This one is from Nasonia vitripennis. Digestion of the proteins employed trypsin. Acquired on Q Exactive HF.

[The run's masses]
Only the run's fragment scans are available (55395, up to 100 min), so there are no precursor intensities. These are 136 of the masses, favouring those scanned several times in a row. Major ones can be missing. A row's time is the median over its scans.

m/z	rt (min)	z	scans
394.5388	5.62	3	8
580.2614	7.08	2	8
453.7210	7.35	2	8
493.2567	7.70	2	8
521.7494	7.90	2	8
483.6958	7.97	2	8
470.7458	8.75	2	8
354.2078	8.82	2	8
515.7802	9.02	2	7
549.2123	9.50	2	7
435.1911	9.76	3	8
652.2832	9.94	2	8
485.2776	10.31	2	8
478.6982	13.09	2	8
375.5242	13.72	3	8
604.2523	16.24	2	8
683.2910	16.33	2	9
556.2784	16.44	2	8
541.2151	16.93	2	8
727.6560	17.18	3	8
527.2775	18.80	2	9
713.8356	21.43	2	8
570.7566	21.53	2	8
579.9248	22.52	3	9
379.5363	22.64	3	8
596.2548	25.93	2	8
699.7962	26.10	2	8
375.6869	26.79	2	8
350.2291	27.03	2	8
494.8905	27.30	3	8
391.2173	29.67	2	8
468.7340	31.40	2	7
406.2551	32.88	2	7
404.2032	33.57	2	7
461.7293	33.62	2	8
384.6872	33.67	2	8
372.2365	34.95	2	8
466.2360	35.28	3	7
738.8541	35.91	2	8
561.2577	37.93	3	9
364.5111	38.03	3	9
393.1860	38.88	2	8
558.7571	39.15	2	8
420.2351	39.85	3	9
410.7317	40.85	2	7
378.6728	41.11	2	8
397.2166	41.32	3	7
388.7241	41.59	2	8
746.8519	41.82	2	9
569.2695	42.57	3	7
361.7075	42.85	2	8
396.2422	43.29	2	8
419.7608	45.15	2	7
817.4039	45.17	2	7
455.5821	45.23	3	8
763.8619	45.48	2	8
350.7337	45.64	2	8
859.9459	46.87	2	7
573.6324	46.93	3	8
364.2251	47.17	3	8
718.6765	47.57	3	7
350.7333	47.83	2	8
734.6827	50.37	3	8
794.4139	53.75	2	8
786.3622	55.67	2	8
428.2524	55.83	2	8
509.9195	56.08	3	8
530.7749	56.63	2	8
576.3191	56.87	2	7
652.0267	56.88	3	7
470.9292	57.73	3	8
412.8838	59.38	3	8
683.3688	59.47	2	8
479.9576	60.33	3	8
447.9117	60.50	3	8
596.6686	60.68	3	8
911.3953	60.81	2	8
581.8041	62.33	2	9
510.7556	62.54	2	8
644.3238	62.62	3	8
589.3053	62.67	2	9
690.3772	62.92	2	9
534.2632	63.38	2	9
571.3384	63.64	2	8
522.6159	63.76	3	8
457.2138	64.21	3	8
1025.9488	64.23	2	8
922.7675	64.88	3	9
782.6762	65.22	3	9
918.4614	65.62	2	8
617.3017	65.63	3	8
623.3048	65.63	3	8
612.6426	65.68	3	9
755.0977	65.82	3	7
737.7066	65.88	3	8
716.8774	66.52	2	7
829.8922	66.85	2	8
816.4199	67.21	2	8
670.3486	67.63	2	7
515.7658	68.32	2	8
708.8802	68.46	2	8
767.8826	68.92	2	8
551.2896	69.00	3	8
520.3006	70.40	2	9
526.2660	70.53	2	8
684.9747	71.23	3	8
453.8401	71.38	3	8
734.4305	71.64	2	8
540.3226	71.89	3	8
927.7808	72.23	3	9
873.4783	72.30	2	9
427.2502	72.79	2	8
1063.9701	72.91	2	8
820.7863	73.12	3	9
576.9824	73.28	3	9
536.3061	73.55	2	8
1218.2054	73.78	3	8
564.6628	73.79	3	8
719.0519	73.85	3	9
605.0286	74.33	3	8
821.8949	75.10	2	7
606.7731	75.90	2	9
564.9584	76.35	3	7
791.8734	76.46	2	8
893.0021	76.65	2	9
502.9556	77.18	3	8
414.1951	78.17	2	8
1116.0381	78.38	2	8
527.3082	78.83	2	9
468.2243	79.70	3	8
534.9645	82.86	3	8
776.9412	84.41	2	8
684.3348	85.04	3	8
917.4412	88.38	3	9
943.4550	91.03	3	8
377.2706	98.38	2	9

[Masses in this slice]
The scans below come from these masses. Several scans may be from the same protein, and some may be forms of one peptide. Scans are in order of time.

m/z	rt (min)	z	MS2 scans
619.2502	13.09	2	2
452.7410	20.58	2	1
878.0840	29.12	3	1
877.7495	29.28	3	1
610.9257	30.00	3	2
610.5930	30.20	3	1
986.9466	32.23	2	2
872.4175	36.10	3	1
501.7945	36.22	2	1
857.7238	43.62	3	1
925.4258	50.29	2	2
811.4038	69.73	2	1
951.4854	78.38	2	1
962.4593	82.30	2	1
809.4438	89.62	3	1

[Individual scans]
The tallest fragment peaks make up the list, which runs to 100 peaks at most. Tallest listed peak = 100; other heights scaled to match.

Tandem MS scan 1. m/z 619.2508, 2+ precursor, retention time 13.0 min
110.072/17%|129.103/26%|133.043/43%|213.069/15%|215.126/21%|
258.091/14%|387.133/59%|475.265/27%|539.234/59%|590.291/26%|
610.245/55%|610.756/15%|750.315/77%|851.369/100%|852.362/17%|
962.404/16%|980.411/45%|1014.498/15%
Best candidate: C[+57.0215]PETC[+57.0215]DNVSR
Chance of being right: 0.99
Source protein: DUF4795 domain-containing protein (A0A7M7H8P6)
Peak assignments:
133.043 → a(1)
258.091 → b(2)
387.133 → b(3)
475.265 → y(4)
539.234 → y(9)(2+)
590.291 → y(5)
610.245 → precursor-H2O(2+)
750.315 → y(6)
851.369 → y(7)
962.404 → y(8)-H2O
980.411 → y(8)

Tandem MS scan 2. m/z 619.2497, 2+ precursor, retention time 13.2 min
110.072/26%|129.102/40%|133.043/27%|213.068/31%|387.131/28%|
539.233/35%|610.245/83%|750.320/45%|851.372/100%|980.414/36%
The same precursor as scan 1 and at about the same time. Recurring here: that scan's b(3), y(6), y(7), y(8) and y(9)(2+).
Best candidate: C[+57.0215]PETC[+57.0215]DNVSR
Chance of being right: 0.90
Source protein: DUF4795 domain-containing protein (A0A7M7H8P6)
Peak assignments:
133.043 → a(1)
387.131 → b(3)
539.233 → y(9)(2+)
610.245 → precursor-H2O(2+)
750.320 → y(6)
851.372 → y(7)
980.414 → y(8)

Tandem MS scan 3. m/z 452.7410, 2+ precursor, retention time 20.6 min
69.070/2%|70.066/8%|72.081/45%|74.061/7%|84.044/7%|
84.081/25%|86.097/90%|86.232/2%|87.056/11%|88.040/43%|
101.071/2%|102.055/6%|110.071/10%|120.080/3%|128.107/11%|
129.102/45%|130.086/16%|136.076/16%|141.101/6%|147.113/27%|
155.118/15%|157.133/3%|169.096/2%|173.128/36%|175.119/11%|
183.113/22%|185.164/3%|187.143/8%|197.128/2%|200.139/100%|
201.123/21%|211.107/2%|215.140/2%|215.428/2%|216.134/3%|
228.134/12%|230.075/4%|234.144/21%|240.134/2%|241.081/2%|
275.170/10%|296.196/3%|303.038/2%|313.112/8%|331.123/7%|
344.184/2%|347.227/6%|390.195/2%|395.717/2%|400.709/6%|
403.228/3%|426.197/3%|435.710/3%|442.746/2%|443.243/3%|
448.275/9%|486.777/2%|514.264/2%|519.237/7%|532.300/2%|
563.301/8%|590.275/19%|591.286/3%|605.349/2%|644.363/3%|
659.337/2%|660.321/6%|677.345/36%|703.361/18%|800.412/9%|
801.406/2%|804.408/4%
Best candidate: NINDTISK
Chance of being right: 0.99
Source protein: DUF4795 domain-containing protein (A0A7M7H8P6)
Peak assignments:
74.061 → imm(T)
84.081 → imm(K-NH3)
86.097 → imm(L/I)
87.056 → a(1)
88.040 → imm(D)
129.102 → y(1)-H2O
130.086 → y(1)-NH3
147.113 → y(1)
187.143 → int(TI-CO)
197.128 → int(TI-H2O)
200.139 → a(2)
211.107 → b(2)-NH3
215.140 → int(TI)
216.134 → y(2)-H2O
228.134 → b(2)
230.075 → int(ND)
234.144 → y(2)
313.112 → int(NDT-H2O)
331.123 → int(NDT)
347.227 → y(3)
395.717 → y(7)(2+)
448.275 → y(4)
563.301 → y(5)
659.337 → y(6)-H2O
660.321 → y(6)-NH3
677.345 → y(6)
Likely co-fragmented peptide: VTLAEDGAK, 2+, precursor 452.24. Ions: b(2) 201.123, y(3) 275.170, y(4) 390.195, y(5) 519.237, y(6) 590.275, y(7) 703.361, y(8) 804.408

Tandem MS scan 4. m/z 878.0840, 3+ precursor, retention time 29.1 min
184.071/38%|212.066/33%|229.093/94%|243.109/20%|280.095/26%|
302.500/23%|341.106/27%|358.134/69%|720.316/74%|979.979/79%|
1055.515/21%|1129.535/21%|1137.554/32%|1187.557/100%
Best candidate: NNETDVNQSNISKPNQKPLTEM[+15.9949]N as its M+1 isotope
Chance of being right: 0.90
Source protein: DUF4795 domain-containing protein (A0A7M7H8P6)
Peak assignments:
212.066 → b(2)-NH3
229.093 → b(2)
243.109 → int(NQ)
280.095 → y(2)
341.106 → b(3)-NH3
358.134 → b(3)
720.316 → y(6)
979.979 → y(17)(2+)
1137.554 → y(20)(2+)
1187.557 → y(10)

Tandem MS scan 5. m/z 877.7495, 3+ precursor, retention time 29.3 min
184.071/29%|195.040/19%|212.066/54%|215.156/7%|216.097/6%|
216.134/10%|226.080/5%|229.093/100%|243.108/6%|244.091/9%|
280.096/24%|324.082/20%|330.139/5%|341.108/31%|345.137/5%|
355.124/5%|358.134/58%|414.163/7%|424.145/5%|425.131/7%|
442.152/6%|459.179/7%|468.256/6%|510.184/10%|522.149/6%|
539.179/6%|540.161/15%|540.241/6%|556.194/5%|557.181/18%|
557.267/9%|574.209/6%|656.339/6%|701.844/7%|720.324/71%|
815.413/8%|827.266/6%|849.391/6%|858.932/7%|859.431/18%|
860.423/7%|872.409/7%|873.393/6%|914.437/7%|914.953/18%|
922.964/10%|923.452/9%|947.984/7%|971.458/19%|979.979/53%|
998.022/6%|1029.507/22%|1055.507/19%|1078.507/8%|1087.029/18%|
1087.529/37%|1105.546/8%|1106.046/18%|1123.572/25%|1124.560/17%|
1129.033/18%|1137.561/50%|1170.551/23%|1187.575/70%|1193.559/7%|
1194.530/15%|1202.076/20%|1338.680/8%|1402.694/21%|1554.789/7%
Best candidate: NNETDVNQSNISKPNQKPLTEM[+15.9949]N
Chance of being right: 0.99
Source protein: DUF4795 domain-containing protein (A0A7M7H8P6)
Peak assignments:
212.066 → b(2)-NH3
216.097 → y(2)-CH4SO
216.134 → int(SK)
226.080 → int(NE-H2O)
229.093 → b(2)
243.108 → int(NQ)
244.091 → int(NE)
280.096 → y(2)
330.139 → a(3)
341.108 → b(3)-NH3
345.137 → y(3)-CH4SO
358.134 → b(3)
442.152 → b(4)-NH3
459.179 → b(4)
468.256 → int(KPNQ)
510.184 → y(4)
556.194 → b(5)-H2O
557.181 → b(5)-NH3
574.209 → b(5)
701.844 → y(12)(2+)
720.324 → y(6)
815.413 → y(14)(2+)
858.932 → y(15)(2+)
914.437 → y(16)-NH3(2+)
922.964 → y(16)(2+)
947.984 → y(17)-CH4SO(2+)
971.458 → y(17)-NH3(2+)
979.979 → y(17)(2+)
1029.507 → y(18)(2+)
1078.507 → y(19)-NH3(2+)
1087.029 → y(19)(2+)
1087.529 → y(19)(2+) isotope
1105.546 → y(20)-CH4SO(2+)
1106.046 → y(20)-CH4SO(2+) isotope
1123.572 → y(10)-CH4SO
1129.033 → y(20)-NH3(2+)
1137.561 → y(20)(2+)
1170.551 → y(10)-NH3
1187.575 → y(10)
1193.559 → y(21)-NH3(2+)
1202.076 → y(21)(2+)
1402.694 → y(12)

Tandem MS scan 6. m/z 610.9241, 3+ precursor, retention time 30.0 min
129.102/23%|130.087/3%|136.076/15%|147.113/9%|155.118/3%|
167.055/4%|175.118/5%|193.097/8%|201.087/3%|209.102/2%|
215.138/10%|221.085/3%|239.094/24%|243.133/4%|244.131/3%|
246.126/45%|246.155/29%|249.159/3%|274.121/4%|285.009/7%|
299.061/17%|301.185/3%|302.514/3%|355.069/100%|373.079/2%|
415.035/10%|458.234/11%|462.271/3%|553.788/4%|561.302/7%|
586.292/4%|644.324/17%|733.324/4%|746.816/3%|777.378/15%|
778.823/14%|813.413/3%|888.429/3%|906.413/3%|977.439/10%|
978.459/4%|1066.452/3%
Best candidate: C[+57.0215]ISC[+57.0215]DKDAFM[+15.9949]QPDAR as its M+1 isotope
Chance of being right: 0.99
Source protein: DUF4795 domain-containing protein (A0A7M7H8P6)
Peak assignments:
175.118 → y(1)
246.126 → a(2)
246.155 → y(2)
274.121 → b(2)
458.234 → y(4)
586.292 → y(5)
733.324 → y(6)
778.823 → y(13)(2+)
1066.452 → y(9)

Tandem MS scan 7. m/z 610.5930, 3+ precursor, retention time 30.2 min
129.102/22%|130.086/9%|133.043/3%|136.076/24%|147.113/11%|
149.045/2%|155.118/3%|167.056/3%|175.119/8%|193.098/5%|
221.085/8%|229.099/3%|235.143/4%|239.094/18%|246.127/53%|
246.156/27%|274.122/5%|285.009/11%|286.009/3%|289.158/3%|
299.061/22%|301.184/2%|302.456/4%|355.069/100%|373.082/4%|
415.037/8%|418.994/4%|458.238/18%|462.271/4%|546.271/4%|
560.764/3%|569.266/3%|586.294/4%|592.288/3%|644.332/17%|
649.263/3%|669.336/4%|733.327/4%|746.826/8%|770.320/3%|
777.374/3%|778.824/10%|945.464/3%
Best candidate: C[+57.0215]ISC[+57.0215]DKDAFM[+15.9949]QPDAR
Chance of being right: 0.90
Source protein: DUF4795 domain-containing protein (A0A7M7H8P6)
Peak assignments:
133.043 → a(1)
175.119 → y(1)
246.127 → a(2)
246.156 → y(2)
274.122 → b(2)
458.238 → y(4)
569.266 → y(5)-NH3
586.294 → y(5)
669.336 → y(6)-CH4SO
733.327 → y(6)
746.826 → y(13)-CH4SO(2+)
770.320 → y(13)-NH3(2+)
778.824 → y(13)(2+)

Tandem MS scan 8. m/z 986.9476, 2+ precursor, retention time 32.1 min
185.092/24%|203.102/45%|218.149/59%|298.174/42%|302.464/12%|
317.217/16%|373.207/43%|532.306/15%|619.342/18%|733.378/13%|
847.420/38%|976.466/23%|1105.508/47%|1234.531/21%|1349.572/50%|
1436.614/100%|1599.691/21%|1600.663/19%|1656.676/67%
Best candidate: TTIGYSDEEENNSSQVAK as its M+1 isotope
Chance of being right: 0.99
Source protein: DUF4795 domain-containing protein (A0A7M7H8P6)
Peak assignments:
185.092 → b(2)-H2O
203.102 → b(2)
218.149 → y(2)
298.174 → b(3)-H2O
317.217 → y(3)
373.207 → b(4)
532.306 → y(5)
619.342 → y(6)
733.378 → y(7)
847.420 → y(8)
976.466 → y(9)
1105.508 → y(10)
1234.531 → y(11)
1349.572 → y(12)
1436.614 → y(13)
1599.691 → y(14)
1656.676 → y(15)

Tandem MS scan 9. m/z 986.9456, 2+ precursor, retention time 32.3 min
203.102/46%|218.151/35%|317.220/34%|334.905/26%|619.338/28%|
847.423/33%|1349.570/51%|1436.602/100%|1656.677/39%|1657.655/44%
Best candidate: TTIGYSDEEENNSSQVAK as its M+1 isotope
Chance of being right: 0.90
Source protein: DUF4795 domain-containing protein (A0A7M7H8P6)
Peak assignments:
203.102 → b(2)
218.151 → y(2)
317.220 → y(3)
619.338 → y(6)
847.423 → y(8)
1349.570 → y(12)
1436.602 → y(13)
1656.677 → y(15)

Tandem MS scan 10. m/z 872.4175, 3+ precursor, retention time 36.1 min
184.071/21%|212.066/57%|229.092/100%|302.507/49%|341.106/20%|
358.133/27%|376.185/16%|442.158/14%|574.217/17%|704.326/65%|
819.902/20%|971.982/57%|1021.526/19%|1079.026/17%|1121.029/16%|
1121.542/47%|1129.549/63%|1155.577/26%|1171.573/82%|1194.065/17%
Against scan 5, this peptide measures about 16.00 Da lighter. Shared peaks include scan 5's b(2), b(3) and b(5). Moved by the same mass, divided by the ion's charge: that scan's y(6) to 704.326, y(10) to 1171.573, y(17)(2+) to 971.982, y(18)(2+) to 1021.526, y(19)(2+) to 1079.026.
Best candidate: NNETDVNQSNISKPNQKPLTEMN
Chance of being right: 0.90
Source protein: DUF4795 domain-containing protein (A0A7M7H8P6)
Peak assignments:
212.066 → b(2)-NH3
229.092 → b(2)
341.106 → b(3)-NH3
358.133 → b(3)
442.158 → b(4)-NH3
574.217 → b(5)
704.326 → y(6)
971.982 → y(17)(2+)
1021.526 → y(18)(2+)
1079.026 → y(19)(2+)
1121.029 → y(20)-NH3(2+)
1129.549 → y(20)(2+)
1171.573 → y(10)
1194.065 → y(21)(2+)

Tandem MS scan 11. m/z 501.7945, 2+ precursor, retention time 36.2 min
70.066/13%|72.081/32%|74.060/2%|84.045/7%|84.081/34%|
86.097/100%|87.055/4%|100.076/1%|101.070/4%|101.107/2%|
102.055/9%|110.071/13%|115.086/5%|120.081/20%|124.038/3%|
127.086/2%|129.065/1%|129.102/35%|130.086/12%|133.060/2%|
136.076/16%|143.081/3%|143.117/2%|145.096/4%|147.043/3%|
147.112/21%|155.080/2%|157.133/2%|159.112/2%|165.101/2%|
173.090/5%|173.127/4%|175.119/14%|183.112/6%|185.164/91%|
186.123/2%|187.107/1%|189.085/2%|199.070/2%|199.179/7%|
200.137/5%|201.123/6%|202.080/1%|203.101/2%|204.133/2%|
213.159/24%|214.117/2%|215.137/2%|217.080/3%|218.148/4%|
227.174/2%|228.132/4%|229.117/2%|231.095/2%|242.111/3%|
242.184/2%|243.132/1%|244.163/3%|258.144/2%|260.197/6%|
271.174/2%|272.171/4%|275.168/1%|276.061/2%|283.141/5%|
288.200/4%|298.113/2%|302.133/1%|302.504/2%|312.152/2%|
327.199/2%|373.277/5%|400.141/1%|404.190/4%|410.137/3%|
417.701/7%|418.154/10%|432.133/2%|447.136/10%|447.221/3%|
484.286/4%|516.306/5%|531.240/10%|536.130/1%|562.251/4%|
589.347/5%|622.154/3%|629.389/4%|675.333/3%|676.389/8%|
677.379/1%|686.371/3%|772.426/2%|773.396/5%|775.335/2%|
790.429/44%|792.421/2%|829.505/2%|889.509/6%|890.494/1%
Best candidate: LVNSSEIIK
Chance of being right: 0.99
Source protein: DUF4795 domain-containing protein (A0A7M7H8P6)
Peak assignments:
72.081 → imm(V)
84.045 → imm(E-H2O)
84.081 → imm(K-NH3)
86.097 → imm(L/I)
87.055 → imm(N)
101.107 → imm(K)
102.055 → imm(E)
129.102 → y(1)-H2O
130.086 → y(1)-NH3
147.112 → y(1)
185.164 → a(2)
186.123 → int(VN-CO)
189.085 → int(SE-CO)
199.070 → int(SE-H2O)
199.179 → int(II-CO)
202.080 → int(NS)
213.159 → b(2)
214.117 → int(VN)
215.137 → int(EI-CO)
217.080 → int(SE)
227.174 → int(II)
242.184 → y(2)-H2O
243.132 → int(EI)
260.197 → y(2)
327.199 → b(3)
373.277 → y(3)
418.154 → int(NSSE)
589.347 → y(5)
676.389 → y(6)
772.426 → y(7)-H2O
773.396 → y(7)-NH3
790.429 → y(7)
889.509 → y(8)

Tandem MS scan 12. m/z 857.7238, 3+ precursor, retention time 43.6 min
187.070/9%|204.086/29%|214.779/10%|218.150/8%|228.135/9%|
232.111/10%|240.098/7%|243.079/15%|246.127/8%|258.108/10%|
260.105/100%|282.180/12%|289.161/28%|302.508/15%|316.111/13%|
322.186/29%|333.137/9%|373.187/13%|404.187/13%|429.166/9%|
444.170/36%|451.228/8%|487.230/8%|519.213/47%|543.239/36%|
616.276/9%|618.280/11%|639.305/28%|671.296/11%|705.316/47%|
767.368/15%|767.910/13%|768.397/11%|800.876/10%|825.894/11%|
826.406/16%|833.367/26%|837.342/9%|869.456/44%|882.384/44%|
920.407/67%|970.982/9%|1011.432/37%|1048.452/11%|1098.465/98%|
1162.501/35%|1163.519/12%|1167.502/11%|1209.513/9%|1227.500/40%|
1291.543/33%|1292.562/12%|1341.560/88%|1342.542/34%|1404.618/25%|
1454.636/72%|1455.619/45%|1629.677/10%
Best candidate: DAEQVQGQDPVIENQSQSVDDNR
Chance of being right: 0.99
Source protein: DUF4795 domain-containing protein (A0A7M7H8P6)
Peak assignments:
187.070 → b(2)
289.161 → y(2)
316.111 → b(3)
404.187 → y(3)
444.170 → b(4)
519.213 → y(4)
543.239 → b(5)
618.280 → y(5)
671.296 → b(6)
705.316 → y(6)
800.876 → y(14)(2+)
833.367 → y(7)
920.407 → y(8)
1048.452 → y(9)
1162.501 → y(10)
1291.543 → y(11)
1404.618 → y(12)
Likely co-fragmented peptide: VC[+57.0215]LNESEDQTSEFR, 2+, precursor 857.37. Ions: b(2) 260.105, y(2) 322.186, b(3) 373.187, y(3) 451.228, b(4) 487.230, b(5) 616.276, y(5) 639.305, y(6) 767.368, y(7) 882.384, y(8) 1011.432, y(9) 1098.465, y(10) 1227.500, y(12) 1454.636

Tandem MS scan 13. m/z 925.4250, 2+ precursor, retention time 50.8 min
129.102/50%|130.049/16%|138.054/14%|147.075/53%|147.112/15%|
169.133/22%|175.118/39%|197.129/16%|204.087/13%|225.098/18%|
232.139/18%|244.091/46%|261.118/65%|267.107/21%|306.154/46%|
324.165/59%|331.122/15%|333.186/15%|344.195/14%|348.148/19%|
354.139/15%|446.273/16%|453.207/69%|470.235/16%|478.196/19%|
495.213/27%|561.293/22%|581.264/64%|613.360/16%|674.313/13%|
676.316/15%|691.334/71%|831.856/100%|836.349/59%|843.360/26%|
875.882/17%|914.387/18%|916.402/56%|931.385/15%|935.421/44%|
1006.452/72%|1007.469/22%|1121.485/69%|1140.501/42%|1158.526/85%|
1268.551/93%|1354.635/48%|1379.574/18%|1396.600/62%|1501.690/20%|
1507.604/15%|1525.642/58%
Best candidate: VSHEQFDAVC[+57.0215]DDLTGR as its M+1 isotope
Chance of being right: 0.90
Source protein: DUF4795 domain-containing protein (A0A7M7H8P6)
Peak assignments:
175.118 → y(1)
225.098 → int(SH)
232.139 → y(2)
267.107 → int(HE)
306.154 → b(3)-H2O
324.165 → b(3)
333.186 → y(3)
354.139 → int(SHE)
446.273 → y(4)
453.207 → b(4)
495.213 → y(9)-NH3(2+)
561.293 → y(5)
581.264 → b(5)
676.316 → y(6)
831.856 → y(14)(2+)
836.349 → y(7)
843.360 → b(7)
914.387 → b(8)
916.402 → precursor-NH3(2+)
935.421 → y(8)
1006.452 → y(9)
1121.485 → y(10)
1268.551 → y(11)
1379.574 → y(12)-NH3
1396.600 → y(12)
1525.642 → y(13)

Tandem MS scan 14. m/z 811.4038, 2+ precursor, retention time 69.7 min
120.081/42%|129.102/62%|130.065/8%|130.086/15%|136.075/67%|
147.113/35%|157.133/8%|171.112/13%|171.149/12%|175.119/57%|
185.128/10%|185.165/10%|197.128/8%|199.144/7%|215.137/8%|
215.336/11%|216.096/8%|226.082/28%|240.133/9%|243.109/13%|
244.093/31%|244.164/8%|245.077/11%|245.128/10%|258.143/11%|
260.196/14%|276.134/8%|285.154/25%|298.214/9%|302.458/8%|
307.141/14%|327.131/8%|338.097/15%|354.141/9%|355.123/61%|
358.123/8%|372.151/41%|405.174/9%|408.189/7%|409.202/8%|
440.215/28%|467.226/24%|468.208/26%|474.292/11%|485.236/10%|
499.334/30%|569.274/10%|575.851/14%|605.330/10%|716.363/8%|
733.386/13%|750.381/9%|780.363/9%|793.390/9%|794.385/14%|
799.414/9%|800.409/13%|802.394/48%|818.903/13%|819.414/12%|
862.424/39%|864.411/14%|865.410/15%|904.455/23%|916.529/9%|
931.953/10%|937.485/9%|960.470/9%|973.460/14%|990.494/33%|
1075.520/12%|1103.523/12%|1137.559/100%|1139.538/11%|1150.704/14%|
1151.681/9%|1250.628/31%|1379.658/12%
Best candidate: QNEIFQEQMDVLK
Chance of being right: 0.90
Source protein: DUF4795 domain-containing protein (A0A7M7H8P6)
Peak assignments:
120.081 → imm(F)
129.102 → y(1)-H2O
130.086 → y(1)-NH3
147.113 → y(1)
216.096 → int(NE-CO)
226.082 → b(2)-NH3
243.109 → b(2)
244.093 → int(NE)
260.196 → y(2)
276.134 → int(FQ)
354.141 → b(3)-H2O
355.123 → b(3)-NH3
372.151 → b(3)
405.174 → int(FQE)
467.226 → b(4)-H2O
468.208 → b(4)-NH3
474.292 → y(4)
485.236 → b(4)
569.274 → y(9)(2+)
605.330 → y(5)
716.363 → y(6)-NH3
733.386 → y(6)
802.394 → precursor-H2O(2+)
862.424 → y(7)
973.460 → y(8)-NH3
990.494 → y(8)
1137.559 → y(9)
1250.628 → y(10)

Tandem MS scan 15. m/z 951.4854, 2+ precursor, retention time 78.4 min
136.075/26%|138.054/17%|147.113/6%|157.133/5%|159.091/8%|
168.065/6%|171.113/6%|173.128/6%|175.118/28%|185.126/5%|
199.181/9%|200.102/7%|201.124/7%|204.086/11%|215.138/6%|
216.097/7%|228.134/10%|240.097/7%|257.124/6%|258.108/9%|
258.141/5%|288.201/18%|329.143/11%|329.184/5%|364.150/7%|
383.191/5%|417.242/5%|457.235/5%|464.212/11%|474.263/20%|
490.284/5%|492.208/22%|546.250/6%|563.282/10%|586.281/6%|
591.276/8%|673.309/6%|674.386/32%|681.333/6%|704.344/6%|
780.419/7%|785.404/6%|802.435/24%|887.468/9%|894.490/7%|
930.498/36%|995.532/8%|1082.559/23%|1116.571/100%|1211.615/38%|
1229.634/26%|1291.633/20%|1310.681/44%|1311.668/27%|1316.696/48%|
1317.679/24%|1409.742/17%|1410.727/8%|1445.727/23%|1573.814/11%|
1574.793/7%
Best candidate: LSQQESIWQQSLGELR
Chance of being right: 0.99
Source protein: DUF4795 domain-containing protein (A0A7M7H8P6)
Peak assignments:
159.091 → imm(W)
171.113 → int(LG)
173.128 → a(2)
175.118 → y(1)
201.124 → b(2)
216.097 → int(SQ)
240.097 → int(QE-H2O)
257.124 → int(QQ)
258.108 → int(QE)
258.141 → int(SLG)
288.201 → y(2)
329.184 → b(3)
417.242 → y(3)
457.235 → b(4)
474.263 → y(4)
586.281 → b(5)
673.309 → b(6)
674.386 → y(6)
785.404 → y(7)-NH3
802.435 → y(7)
930.498 → y(8)
1116.571 → y(9)
1229.634 → y(10)
1316.696 → y(11)
1445.727 → y(12)
1573.814 → y(13)

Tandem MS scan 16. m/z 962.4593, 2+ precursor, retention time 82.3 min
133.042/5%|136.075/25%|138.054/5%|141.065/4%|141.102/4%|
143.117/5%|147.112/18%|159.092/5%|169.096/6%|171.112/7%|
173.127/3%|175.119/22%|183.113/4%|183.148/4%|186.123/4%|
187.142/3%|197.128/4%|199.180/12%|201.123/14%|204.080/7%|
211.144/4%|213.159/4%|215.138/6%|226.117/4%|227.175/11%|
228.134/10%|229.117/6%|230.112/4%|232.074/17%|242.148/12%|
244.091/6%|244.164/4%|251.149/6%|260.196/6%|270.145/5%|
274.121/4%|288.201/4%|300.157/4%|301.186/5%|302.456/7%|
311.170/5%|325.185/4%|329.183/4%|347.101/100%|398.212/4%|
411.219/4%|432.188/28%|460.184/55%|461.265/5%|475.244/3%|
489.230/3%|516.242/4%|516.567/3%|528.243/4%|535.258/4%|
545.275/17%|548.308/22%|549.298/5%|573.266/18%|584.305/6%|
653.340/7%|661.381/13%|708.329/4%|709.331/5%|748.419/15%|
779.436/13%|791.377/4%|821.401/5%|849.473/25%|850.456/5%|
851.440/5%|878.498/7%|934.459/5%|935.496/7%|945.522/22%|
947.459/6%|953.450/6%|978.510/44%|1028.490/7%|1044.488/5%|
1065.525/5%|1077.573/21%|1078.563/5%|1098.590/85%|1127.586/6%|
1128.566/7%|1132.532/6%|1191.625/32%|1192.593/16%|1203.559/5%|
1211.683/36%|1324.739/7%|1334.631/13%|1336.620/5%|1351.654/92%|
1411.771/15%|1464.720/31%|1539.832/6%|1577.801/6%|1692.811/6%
Best candidate: C[+57.0215]ADLIC[+57.0215]NVETSLSNSIK
Chance of being right: 0.99
Source protein: DUF4795 domain-containing protein (A0A7M7H8P6)
Peak assignments:
133.042 → a(1)
147.112 → y(1)
173.127 → int(SL-CO)
183.113 → int(SL-H2O)
199.180 → int(LI-CO)
201.123 → int(SL)
204.080 → a(2)
227.175 → int(LI)
229.117 → int(DL)
232.074 → b(2)
260.196 → y(2)
274.121 → int(IC[+57.0215])
300.157 → int(ADL)
347.101 → b(3)
432.188 → a(4)
460.184 → b(4)
461.265 → y(4)
545.275 → a(5)
548.308 → y(5)
573.266 → b(5)
661.381 → y(6)
748.419 → y(7)
849.473 → y(8)
953.450 → precursor-H2O(2+)
978.510 → y(9)
1077.573 → y(10)
1191.625 → y(11)
1334.631 → y(12)-NH3
1351.654 → y(12)
1464.720 → y(13)
1577.801 → y(14)

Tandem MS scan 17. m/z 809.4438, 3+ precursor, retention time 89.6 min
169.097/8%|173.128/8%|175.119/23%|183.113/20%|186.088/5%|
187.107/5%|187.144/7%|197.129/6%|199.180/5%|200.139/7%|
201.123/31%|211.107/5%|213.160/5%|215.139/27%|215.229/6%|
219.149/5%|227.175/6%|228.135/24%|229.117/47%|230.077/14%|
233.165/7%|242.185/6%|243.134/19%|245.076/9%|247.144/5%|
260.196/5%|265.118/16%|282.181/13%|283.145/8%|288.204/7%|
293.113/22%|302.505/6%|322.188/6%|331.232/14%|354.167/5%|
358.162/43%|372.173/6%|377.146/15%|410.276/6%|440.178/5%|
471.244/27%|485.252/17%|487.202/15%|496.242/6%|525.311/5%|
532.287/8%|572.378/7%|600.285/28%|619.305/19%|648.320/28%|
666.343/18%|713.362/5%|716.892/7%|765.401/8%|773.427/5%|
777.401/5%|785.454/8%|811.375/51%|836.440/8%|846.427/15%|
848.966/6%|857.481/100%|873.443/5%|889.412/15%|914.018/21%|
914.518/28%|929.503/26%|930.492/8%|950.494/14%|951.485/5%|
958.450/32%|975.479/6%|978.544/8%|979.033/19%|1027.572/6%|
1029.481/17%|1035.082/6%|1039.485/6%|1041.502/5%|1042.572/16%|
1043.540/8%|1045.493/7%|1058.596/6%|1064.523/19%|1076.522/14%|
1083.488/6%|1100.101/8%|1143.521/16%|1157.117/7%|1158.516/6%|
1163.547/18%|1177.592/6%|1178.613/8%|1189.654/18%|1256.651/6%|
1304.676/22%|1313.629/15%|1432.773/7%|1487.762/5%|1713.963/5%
Best candidate: LDELEIPALKDFINNELQALK
Chance of being right: 0.99
Source protein: DUF4795 domain-containing protein (A0A7M7H8P6)
Peak assignments:
201.123 → a(2)
211.107 → b(2)-H2O
229.117 → b(2)
242.185 → y(2)-H2O
260.196 → y(2)
282.181 → int(IPA)
331.232 → y(3)
354.167 → int(ELE-H2O)
358.162 → b(3)
372.173 → int(ELE)
410.276 → int(PALK)
471.244 → b(4)
487.202 → int(DELE)
572.378 → y(5)
600.285 → b(5)
713.362 → b(6)
716.892 → y(12)(2+)
773.427 → y(13)(2+)
848.966 → y(15)-NH3(2+)
857.481 → y(15)(2+)
914.018 → y(16)(2+)
914.518 → y(16)(2+) isotope
929.503 → y(8)
978.544 → y(17)(2+)
1035.082 → y(18)(2+)
1042.572 → y(9)
1157.117 → y(20)(2+)
1189.654 → y(10)
1304.676 → y(11)
1432.773 → y(12)
1713.963 → y(15)

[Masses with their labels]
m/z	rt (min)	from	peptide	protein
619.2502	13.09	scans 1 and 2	C[+57.0215]PETC[+57.0215]DNVSR	DUF4795 domain-containing protein (A0A7M7H8P6)
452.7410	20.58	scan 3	NINDTISK	DUF4795 domain-containing protein (A0A7M7H8P6)
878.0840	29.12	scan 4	NNETDVNQSNISKPNQKPLTEM[+15.9949]N as its M+1 isotope	DUF4795 domain-containing protein (A0A7M7H8P6)
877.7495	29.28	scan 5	NNETDVNQSNISKPNQKPLTEM[+15.9949]N	DUF4795 domain-containing protein (A0A7M7H8P6)
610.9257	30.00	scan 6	C[+57.0215]ISC[+57.0215]DKDAFM[+15.9949]QPDAR as its M+1 isotope	DUF4795 domain-containing protein (A0A7M7H8P6)
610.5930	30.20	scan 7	C[+57.0215]ISC[+57.0215]DKDAFM[+15.9949]QPDAR	DUF4795 domain-containing protein (A0A7M7H8P6)
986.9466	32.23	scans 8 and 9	TTIGYSDEEENNSSQVAK as its M+1 isotope	DUF4795 domain-containing protein (A0A7M7H8P6)
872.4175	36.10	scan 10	NNETDVNQSNISKPNQKPLTEMN	DUF4795 domain-containing protein (A0A7M7H8P6)
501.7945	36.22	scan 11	LVNSSEIIK	DUF4795 domain-containing protein (A0A7M7H8P6)
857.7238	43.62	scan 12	DAEQVQGQDPVIENQSQSVDDNR	DUF4795 domain-containing protein (A0A7M7H8P6)
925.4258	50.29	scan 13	VSHEQFDAVC[+57.0215]DDLTGR as its M+1 isotope	DUF4795 domain-containing protein (A0A7M7H8P6)
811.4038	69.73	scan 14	QNEIFQEQMDVLK	DUF4795 domain-containing protein (A0A7M7H8P6)
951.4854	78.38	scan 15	LSQQESIWQQSLGELR	DUF4795 domain-containing protein (A0A7M7H8P6)
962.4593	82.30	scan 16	C[+57.0215]ADLIC[+57.0215]NVETSLSNSIK	DUF4795 domain-containing protein (A0A7M7H8P6)
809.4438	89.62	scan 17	LDELEIPALKDFINNELQALK	DUF4795 domain-containing protein (A0A7M7H8P6)

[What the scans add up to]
- Scans 1, 2, 3, 4, 5, 6, 7, 8, 9, 10, 11, 12, 13, 14, 15, 16 and 17: 12 peptides of DUF4795 domain-containing protein (A0A7M7H8P6). These scans cover residues 144-152, 231-271, 387-403, 422-429, 467-479, 505-520, 528-543, 550-570, 597-611, 667-676 and 736-758 of its 758 residues.